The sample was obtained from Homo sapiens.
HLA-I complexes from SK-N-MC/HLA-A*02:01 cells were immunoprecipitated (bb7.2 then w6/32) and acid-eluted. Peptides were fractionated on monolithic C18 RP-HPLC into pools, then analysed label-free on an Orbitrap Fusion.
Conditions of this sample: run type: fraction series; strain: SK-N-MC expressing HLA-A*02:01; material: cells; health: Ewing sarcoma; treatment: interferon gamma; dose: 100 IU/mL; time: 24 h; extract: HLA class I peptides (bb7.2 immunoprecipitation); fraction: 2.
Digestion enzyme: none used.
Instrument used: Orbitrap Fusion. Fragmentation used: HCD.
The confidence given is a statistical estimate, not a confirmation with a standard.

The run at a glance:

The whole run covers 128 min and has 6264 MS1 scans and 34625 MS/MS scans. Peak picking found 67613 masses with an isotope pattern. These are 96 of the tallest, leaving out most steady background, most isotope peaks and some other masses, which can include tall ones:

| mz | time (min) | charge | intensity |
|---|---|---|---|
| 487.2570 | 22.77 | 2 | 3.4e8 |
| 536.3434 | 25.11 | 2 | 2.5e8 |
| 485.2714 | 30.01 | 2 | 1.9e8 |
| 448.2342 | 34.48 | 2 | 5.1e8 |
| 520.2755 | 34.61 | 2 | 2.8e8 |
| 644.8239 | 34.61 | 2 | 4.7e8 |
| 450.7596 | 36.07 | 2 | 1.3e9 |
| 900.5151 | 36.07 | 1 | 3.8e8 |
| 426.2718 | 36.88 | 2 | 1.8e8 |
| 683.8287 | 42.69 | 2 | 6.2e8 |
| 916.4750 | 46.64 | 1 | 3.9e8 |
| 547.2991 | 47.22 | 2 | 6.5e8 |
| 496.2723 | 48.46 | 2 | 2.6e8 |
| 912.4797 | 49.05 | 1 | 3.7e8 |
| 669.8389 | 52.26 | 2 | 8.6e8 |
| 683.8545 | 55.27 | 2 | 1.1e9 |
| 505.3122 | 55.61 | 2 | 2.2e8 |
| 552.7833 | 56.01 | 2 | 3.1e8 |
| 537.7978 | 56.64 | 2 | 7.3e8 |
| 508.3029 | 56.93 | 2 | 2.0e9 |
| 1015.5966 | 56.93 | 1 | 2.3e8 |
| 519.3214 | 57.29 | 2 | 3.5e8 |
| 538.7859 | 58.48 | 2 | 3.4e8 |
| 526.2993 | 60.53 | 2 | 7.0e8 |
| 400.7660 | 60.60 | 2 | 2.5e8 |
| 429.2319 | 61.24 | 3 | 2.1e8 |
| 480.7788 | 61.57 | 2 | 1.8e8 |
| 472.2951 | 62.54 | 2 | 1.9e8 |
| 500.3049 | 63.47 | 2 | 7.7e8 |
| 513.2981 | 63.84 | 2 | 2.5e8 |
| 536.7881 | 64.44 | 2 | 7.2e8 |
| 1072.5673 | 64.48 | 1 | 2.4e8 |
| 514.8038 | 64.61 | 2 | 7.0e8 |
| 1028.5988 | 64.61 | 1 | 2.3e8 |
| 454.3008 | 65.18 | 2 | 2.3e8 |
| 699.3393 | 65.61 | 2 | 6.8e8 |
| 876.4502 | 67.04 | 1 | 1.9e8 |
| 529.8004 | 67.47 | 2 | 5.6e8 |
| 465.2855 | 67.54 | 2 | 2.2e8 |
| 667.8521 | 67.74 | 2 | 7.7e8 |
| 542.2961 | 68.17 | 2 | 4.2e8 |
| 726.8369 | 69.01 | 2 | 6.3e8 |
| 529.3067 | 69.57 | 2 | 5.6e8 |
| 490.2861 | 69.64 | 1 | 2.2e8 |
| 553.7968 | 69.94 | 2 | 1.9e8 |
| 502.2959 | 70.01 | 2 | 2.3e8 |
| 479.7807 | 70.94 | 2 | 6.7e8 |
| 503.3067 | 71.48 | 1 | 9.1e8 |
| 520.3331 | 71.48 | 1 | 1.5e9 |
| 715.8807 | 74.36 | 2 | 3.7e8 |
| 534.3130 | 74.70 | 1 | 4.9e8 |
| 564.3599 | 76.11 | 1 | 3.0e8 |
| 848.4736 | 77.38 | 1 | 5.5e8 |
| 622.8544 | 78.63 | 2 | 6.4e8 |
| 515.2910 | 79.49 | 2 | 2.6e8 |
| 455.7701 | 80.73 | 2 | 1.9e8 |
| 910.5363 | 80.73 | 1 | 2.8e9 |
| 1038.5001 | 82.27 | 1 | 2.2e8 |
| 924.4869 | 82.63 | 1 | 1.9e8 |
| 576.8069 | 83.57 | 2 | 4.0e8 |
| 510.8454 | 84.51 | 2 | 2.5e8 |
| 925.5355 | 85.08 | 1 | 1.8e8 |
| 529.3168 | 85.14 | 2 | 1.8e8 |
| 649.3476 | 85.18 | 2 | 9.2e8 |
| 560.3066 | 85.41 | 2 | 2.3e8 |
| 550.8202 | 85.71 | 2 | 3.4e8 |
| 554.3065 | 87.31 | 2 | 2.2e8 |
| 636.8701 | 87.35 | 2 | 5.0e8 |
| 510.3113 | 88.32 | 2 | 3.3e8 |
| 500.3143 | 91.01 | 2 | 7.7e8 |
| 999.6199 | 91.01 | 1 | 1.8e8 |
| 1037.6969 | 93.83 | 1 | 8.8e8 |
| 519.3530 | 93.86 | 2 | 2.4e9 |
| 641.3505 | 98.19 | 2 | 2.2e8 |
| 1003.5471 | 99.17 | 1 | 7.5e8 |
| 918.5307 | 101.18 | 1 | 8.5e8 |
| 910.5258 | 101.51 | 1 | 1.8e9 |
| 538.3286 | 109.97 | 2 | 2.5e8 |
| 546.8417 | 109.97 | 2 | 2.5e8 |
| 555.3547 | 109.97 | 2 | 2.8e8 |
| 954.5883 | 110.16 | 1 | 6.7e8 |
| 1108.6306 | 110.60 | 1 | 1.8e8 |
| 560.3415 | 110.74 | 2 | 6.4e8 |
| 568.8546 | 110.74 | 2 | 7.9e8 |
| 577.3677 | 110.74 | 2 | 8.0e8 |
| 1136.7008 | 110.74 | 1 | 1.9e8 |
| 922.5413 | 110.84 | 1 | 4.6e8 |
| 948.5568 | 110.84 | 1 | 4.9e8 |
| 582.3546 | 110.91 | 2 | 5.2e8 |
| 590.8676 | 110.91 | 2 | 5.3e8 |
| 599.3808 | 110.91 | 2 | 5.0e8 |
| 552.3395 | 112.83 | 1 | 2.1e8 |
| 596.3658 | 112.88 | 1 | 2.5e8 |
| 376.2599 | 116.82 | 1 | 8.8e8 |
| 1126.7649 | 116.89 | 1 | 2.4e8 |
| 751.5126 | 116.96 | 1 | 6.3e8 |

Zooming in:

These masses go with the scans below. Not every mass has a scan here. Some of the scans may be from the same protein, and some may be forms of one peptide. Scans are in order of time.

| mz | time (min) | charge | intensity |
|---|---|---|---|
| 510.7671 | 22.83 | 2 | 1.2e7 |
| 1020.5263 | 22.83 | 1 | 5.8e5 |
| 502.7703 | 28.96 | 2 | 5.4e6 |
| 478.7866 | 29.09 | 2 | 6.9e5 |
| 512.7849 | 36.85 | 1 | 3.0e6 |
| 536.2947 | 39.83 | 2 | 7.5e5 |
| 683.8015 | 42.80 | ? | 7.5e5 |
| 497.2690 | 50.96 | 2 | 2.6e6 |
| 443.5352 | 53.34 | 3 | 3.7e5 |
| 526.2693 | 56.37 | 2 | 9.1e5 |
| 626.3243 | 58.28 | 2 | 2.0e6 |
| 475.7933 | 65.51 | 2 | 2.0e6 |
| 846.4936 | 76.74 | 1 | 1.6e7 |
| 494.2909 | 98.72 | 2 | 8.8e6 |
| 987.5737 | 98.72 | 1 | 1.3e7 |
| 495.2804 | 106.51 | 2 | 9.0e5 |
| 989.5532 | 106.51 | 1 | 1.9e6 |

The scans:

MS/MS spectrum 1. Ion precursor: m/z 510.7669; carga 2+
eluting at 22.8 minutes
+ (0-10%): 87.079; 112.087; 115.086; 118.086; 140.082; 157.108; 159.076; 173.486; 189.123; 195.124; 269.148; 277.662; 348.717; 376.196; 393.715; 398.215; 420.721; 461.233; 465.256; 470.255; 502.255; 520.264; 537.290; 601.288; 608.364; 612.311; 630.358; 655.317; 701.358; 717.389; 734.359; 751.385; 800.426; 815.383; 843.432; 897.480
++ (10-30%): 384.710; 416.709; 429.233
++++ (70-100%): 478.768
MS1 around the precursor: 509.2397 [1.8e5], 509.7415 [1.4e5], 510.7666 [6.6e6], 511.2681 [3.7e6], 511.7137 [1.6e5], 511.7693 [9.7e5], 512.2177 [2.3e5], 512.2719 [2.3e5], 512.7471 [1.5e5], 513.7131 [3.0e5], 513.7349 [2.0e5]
Assignments: {"478.768": "precursor-CH4SO(2+)", "416.709": "b7(2+)", "112.087": "Imm-R-NH3", "800.426": "y8-CH4SO", "717.389": "b6", "502.255": "precursor-NH3(2+)", "118.086": "y1", "630.358": "y6", "398.215": "b4-CH4SO", "189.123": "y2", "601.288": "b5-NH3", "815.383": "b7-NH3"}
Putative peptide: RM[Oxidation]SARVDAV - highly likely / RM[Oxidation]ASRVDAV - less likely
Source protein: Charged multivesicular body protein 1b (CHMP1B, Q7LBR1)

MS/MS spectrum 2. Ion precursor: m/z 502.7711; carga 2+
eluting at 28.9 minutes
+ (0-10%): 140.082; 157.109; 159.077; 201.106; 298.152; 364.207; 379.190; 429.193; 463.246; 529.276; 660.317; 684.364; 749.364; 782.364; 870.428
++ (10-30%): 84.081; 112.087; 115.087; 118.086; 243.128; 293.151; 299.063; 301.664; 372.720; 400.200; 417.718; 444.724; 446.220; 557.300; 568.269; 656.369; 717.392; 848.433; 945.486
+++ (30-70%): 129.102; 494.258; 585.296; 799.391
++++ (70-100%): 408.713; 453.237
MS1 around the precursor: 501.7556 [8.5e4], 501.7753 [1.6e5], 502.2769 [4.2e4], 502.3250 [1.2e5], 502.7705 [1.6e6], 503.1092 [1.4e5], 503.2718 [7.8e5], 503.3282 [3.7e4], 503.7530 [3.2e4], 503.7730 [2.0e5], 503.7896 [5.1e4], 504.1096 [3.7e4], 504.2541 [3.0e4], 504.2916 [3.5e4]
Assignments: {"408.713": "b7(2+)", "494.258": "precursor-NH3(2+)", "585.296": "b5-NH3", "799.391": "b7-NH3", "848.433": "y8", "400.200": "b7-NH3(2+)", "446.220": "b4", "301.664": "b5(2+)", "112.087": "Imm-R-NH3", "717.392": "y7", "118.086": "y1", "293.151": "b5-NH3(2+)", "684.364": "b6-NH3", "870.428": "b8-NH3", "429.193": "b4-NH3", "159.077": "int SA"}
Putative peptide: RMSARVDAV - more likely than not / RMASRVDAV - less likely
Source protein: Charged multivesicular body protein 1b (CHMP1B, Q7LBR1), if the peptide is right

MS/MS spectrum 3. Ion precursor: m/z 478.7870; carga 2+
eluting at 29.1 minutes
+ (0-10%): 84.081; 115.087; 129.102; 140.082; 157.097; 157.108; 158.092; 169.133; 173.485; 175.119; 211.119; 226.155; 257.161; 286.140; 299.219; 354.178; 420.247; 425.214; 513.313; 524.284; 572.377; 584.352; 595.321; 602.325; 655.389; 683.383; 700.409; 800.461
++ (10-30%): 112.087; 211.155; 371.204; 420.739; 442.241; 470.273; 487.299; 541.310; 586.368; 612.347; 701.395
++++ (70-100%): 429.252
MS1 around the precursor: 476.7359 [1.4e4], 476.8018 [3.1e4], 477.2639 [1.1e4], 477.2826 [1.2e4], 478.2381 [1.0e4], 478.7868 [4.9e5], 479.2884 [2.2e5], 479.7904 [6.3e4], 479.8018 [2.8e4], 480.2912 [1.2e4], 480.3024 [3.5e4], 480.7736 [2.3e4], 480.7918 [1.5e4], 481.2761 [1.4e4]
Assignments: {"371.204": "b3", "612.347": "b6", "470.273": "precursor-NH3(2+)", "586.368": "y6", "701.395": "y7", "442.241": "b4", "112.087": "Imm-R-NH3", "541.310": "b5", "683.383": "b7", "257.161": "y2-NH3", "655.389": "a7", "524.284": "b5-NH3", "354.178": "b3-NH3", "584.352": "a6", "595.321": "b6-NH3", "425.214": "b4-NH3", "513.313": "a5", "420.247": "b8(2+)", "800.461": "y8", "286.140": "int VDA"}
Putative peptide: RVDAVAARV - almost certain
Source protein: Charged multivesicular body protein 1b (CHMP1B, Q7LBR1)

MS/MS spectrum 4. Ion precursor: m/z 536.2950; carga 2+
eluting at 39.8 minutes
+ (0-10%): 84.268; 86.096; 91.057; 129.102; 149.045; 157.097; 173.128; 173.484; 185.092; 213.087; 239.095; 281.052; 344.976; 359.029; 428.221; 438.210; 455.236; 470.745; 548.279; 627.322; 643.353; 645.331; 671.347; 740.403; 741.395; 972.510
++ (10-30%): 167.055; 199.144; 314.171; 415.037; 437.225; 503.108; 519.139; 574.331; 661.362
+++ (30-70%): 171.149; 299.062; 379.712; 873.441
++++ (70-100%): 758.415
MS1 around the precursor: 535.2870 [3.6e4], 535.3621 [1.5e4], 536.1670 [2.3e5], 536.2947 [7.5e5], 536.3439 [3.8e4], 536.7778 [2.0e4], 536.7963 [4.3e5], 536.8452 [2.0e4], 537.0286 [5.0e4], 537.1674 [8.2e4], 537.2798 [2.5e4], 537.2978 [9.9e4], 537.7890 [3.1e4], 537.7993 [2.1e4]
Assignments: {"758.415": "y8", "873.441": "y9", "171.149": "a2", "379.712": "y8(2+)", "661.362": "y7", "199.144": "b2", "437.225": "y9(2+)", "314.171": "b3", "574.331": "y6", "185.092": "int PS", "86.096": "Imm-L/I", "740.403": "y8-H2O", "455.236": "int PSGGR", "470.745": "b10(2+)", "157.097": "int PS-CO", "972.510": "y10", "213.087": "int DP", "643.353": "y7-H2O", "428.221": "y9-H2O(2+)", "741.395": "y8-NH3"}
Putative peptide: VVDPSGGRATL - almost certain
Source protein: WAS protein family homolog 2 (WASH2P, Q6VEQ5) (or a close relative)

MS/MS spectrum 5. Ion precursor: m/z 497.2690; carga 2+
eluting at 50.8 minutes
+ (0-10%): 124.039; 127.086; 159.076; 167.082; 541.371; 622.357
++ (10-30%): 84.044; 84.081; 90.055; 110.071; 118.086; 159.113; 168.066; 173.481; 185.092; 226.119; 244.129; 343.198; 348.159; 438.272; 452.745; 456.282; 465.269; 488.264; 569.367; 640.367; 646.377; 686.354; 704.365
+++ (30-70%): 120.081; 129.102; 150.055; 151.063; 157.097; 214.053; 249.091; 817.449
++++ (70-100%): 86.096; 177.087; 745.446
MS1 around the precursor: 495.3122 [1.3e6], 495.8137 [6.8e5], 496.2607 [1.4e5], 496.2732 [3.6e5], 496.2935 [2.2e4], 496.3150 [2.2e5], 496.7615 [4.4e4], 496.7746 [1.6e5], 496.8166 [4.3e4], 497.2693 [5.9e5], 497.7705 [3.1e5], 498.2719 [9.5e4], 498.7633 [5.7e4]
Assignments: {"177.087": "y2", "86.096": "Imm-L/I", "817.449": "b7", "157.097": "a2", "84.081": "Imm-K-NH3", "704.365": "b6", "452.745": "b8(2+)", "646.377": "y6", "488.264": "precursor-H2O(2+)", "185.092": "b2", "244.129": "int DK", "90.055": "y1", "348.159": "b3", "686.354": "b6-H2O", "159.076": "y2-H2O", "167.082": "b2-H2O"}
Putative peptide: PSYDKLLSA - more likely than not / LSM[Oxidation]LKDISA - less likely
Source protein: Bifunctional UDP-N-acetylglucosamine 2-epimerase/N-acetylmannosamine kinase (GNE, Q9Y223), if the peptide is right

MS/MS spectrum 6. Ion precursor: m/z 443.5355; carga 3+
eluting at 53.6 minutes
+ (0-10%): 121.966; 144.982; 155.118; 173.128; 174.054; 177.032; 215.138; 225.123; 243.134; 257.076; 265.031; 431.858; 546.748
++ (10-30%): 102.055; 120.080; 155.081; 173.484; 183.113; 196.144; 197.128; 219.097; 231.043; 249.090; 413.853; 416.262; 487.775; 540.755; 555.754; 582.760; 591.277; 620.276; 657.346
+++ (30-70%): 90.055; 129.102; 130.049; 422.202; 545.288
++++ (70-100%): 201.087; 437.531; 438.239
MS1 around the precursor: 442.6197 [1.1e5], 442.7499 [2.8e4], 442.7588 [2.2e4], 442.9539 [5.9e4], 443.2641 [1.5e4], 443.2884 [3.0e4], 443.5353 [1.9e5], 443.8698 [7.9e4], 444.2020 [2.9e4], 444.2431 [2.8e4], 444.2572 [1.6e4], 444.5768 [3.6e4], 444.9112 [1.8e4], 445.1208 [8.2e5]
Assignments: no assignments
Putative peptide: no confident match

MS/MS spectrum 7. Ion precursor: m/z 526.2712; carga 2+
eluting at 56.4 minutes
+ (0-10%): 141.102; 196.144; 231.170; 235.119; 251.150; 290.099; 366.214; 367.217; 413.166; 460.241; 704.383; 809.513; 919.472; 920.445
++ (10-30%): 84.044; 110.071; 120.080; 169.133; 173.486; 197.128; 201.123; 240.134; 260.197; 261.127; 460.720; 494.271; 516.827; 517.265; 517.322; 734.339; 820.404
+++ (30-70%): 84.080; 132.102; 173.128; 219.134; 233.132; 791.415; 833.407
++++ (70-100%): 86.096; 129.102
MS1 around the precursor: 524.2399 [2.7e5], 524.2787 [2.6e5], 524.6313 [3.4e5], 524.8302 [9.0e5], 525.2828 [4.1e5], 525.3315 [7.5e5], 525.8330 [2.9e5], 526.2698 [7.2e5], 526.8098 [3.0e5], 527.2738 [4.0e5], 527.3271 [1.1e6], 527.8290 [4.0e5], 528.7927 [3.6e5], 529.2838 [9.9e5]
Assignments: {"86.096": "Imm-L/I", "791.415": "y8", "833.407": "b8", "219.134": "y2", "233.132": "a2", "132.102": "y1", "494.271": "precursor-CH4SO(2+)", "261.127": "b2", "201.123": "y2-H2O", "197.128": "b2-CH4SO", "517.265": "precursor-H2O(2+)", "704.383": "y7", "290.099": "int SDS", "920.445": "b9"}
Putative peptide: M[Oxidation]ISDSGLLSL - about even / M[Oxidation]LSSDLEKL - less likely

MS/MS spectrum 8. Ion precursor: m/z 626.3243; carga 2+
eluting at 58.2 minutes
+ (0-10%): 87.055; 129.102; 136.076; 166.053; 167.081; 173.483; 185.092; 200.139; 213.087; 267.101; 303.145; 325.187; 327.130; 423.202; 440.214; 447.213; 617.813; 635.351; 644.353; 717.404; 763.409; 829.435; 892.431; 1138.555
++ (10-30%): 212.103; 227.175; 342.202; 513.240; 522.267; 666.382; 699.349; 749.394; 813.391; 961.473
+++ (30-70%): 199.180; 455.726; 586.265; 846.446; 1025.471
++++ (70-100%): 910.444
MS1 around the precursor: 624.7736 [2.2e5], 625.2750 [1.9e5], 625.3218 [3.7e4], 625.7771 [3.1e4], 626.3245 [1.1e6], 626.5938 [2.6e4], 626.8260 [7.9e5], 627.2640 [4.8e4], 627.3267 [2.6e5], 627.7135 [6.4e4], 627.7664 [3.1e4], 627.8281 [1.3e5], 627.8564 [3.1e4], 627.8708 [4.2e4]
Assignments: {"910.444": "y7", "1025.471": "y8", "846.446": "y7-CH4SO", "586.265": "y4", "199.180": "a2", "455.726": "y7(2+)", "513.240": "y8(2+)", "342.202": "b3", "227.175": "b2", "212.103": "int PN", "813.391": "y6", "699.349": "y5", "749.394": "y6-CH4SO", "522.267": "y4-CH4SO", "961.473": "y8-CH4SO", "666.382": "b6", "423.202": "y3", "325.187": "int PNI", "327.130": "int DPN", "635.351": "y5-CH4SO", "617.813": "precursor-NH3(2+)", "892.431": "y7-H2O", "267.101": "y2", "447.213": "y7-NH3(2+)", "136.076": "Imm-Y", "166.053": "y1", "185.092": "int DP-CO", "213.087": "int DP", "644.353": "int PNIYR", "440.214": "int LDPN", "1138.555": "y9", "87.055": "Imm-N"}
Putative peptide: LLDPNIYRTM[Oxidation] - almost certain
Source protein: Zinc finger protein AEBP2 (AEBP2, Q6ZN18)

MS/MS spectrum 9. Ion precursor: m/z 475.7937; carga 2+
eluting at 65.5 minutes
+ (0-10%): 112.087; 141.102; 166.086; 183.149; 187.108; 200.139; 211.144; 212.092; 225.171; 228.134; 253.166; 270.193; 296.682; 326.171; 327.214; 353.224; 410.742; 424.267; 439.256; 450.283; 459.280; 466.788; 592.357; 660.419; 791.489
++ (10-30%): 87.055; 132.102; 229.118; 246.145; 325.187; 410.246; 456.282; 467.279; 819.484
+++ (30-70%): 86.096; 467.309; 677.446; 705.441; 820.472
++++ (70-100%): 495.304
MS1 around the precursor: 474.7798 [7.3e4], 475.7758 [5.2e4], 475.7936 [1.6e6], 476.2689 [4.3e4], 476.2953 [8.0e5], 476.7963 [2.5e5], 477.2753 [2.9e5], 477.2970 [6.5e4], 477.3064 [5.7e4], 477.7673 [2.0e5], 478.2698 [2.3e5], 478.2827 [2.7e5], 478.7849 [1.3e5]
Assignments: {"495.304": "b5", "705.441": "b7", "86.096": "Imm-L/I", "467.309": "a5", "677.446": "a7", "819.484": "b8", "246.145": "y2", "456.282": "y4", "410.246": "b8(2+)", "132.102": "y1", "325.187": "int PLN", "467.279": "precursor-NH3(2+)", "87.055": "Imm-N", "229.118": "y2-NH3", "183.149": "int PL-CO", "296.682": "b6(2+)", "466.788": "precursor-H2O(2+)", "327.214": "b3", "439.256": "y4-NH3", "211.144": "int PL", "424.267": "b4", "228.134": "y2-H2O", "353.224": "b7(2+)", "791.489": "a8", "592.357": "b6", "253.166": "b2-NH3", "270.193": "b2", "112.087": "Imm-R-NH3"}
Putative peptide: RLGPAPLNL - almost certain
Source protein: Cytochrome b-c1 complex subunit Rieske, mitochondrial (UQCRFS1, P47985)

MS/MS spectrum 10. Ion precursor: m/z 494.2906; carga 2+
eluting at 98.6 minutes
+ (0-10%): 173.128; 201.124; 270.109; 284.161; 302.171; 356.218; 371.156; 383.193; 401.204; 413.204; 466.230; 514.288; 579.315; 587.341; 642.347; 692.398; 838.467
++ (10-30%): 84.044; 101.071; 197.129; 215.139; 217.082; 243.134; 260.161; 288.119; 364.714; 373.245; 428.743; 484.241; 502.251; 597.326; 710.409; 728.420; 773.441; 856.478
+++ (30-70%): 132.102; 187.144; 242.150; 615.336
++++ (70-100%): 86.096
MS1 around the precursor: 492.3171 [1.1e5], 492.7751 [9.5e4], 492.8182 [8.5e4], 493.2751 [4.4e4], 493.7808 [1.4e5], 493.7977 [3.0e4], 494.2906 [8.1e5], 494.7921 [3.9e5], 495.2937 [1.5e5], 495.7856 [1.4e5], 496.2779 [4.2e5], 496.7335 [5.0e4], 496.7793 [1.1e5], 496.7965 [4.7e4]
Assignments: {"86.096": "Imm-L/I", "187.144": "a2", "132.102": "y1", "242.150": "y2-H2O", "615.336": "b6", "597.326": "b6-H2O", "101.071": "Imm-Q", "288.119": "int SEA", "215.139": "b2", "243.134": "y2-NH3", "84.044": "Imm-E-H2O", "260.161": "y2", "856.478": "b8", "728.420": "b7", "484.241": "b5-H2O", "217.082": "int SE", "502.251": "b5", "373.245": "y3", "710.409": "b7-H2O", "197.129": "b2-H2O", "773.441": "y7", "401.204": "int LSEA", "838.467": "b8-H2O", "356.218": "y3-NH3", "270.109": "int SEA-H2O", "587.341": "a6", "413.204": "b4-H2O", "284.161": "b3-H2O", "201.124": "int LS", "302.171": "b3", "173.128": "int LS-CO"}
Putative peptide: TLSEALLQL - almost certain
Source protein: Transcription factor p65 (RELA, Q04206)

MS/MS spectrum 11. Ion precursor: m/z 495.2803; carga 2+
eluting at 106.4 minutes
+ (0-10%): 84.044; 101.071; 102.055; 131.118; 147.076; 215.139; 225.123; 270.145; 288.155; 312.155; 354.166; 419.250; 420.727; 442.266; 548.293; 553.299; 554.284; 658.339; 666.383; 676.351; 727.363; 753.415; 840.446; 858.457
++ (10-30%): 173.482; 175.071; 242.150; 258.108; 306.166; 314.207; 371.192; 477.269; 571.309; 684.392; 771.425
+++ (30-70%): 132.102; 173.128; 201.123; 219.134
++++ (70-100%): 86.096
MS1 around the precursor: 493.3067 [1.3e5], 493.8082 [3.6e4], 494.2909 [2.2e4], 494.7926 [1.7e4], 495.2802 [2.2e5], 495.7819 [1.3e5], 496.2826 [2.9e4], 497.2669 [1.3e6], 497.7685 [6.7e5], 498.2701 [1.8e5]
Assignments: {"86.096": "Imm-L/I", "173.128": "a2", "132.102": "y1", "219.134": "y2", "201.123": "b2", "306.166": "y3", "684.392": "b6", "571.309": "b5", "242.150": "int LQ", "371.192": "int LQE", "175.071": "int SS", "258.108": "int QE", "771.425": "b7", "314.207": "b3", "840.446": "b8-H2O", "548.293": "y5", "442.266": "b4", "858.457": "b8", "753.415": "b7-H2O", "553.299": "b5-H2O", "147.076": "int SS-CO", "419.250": "y4", "288.155": "y3-H2O", "101.071": "Imm-Q", "84.044": "Imm-E-H2O", "102.055": "Imm-E", "666.383": "b6-H2O", "676.351": "y6", "658.339": "y6-H2O", "554.284": "b5-NH3"}
Putative peptide: SLLQEISSL - almost certain
Source protein: CAP-Gly domain-containing linker protein 1 (CLIP1, P30622)

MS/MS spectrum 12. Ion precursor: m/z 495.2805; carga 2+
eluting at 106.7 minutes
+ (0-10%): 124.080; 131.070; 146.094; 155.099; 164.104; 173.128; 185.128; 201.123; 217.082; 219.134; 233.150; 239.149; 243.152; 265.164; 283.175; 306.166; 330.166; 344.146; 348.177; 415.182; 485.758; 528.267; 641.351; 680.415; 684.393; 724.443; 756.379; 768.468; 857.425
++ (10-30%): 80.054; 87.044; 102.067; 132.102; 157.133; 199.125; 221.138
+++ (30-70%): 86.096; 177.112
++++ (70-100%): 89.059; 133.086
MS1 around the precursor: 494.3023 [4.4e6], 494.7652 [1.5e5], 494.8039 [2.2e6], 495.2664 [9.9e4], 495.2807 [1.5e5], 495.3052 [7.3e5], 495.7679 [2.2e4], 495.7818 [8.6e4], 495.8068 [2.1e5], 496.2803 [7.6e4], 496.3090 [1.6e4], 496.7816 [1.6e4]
Same precursor as scan 11 and at about the same time. The peaks in common include that scan's b2, b6, y1, y2 and y3.
Assignments: {"86.096": "Imm-L/I", "132.102": "y1", "173.128": "a2", "201.123": "b2", "219.134": "y2", "306.166": "y3", "684.393": "b6"}
Putative peptide: SLLQEISSL - highly likely / LNITLESSI - less likely
Source protein: CAP-Gly domain-containing linker protein 1 (CLIP1, P30622)
Probably co-isolated: ALDDLIDTL (2+, m/z 494.76): b2 185.128, y2 233.150, y3 348.177, b4 415.182, b5 528.267, b6 641.351, b7 756.379, b8 857.425

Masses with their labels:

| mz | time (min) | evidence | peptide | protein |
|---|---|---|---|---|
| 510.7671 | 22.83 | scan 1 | RM[Oxidation]SARVDAV | CHMP1B |
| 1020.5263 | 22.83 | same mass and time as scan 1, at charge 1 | RM[Oxidation]SARVDAV | CHMP1B |
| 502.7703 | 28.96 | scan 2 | RMSARVDAV (uncertain) | CHMP1B, if the peptide is right |
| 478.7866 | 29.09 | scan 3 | RVDAVAARV | CHMP1B |
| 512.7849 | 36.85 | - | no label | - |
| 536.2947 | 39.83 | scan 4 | VVDPSGGRATL | WASH2P (or a close relative) |
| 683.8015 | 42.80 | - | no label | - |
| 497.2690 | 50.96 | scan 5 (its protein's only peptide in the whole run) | PSYDKLLSA (uncertain) | GNE, if the peptide is right (rests on one peptide) |
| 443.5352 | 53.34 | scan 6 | no label | - |
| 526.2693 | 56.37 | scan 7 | M[Oxidation]ISDSGLLSL (uncertain) | - |
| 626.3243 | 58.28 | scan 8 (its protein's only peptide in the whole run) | LLDPNIYRTM[Oxidation] | AEBP2 (rests on one peptide) |
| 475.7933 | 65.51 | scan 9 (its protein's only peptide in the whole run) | RLGPAPLNL | UQCRFS1 (rests on one peptide) |
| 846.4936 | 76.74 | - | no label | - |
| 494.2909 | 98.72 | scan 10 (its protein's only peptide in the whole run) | TLSEALLQL | RELA (rests on one peptide) |
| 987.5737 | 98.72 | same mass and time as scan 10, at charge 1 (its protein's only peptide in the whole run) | TLSEALLQL | RELA (rests on one peptide) |
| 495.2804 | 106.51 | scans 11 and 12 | SLLQEISSL | CLIP1 |
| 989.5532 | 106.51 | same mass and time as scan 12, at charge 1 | SLLQEISSL | CLIP1 |

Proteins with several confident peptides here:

- Scans 1 and 3: 2 peptides of Charged multivesicular body protein 1b (CHMP1B, Q7LBR1). These scans cover residues 67-79 of its 199 residues. Scan 2 may belong here too.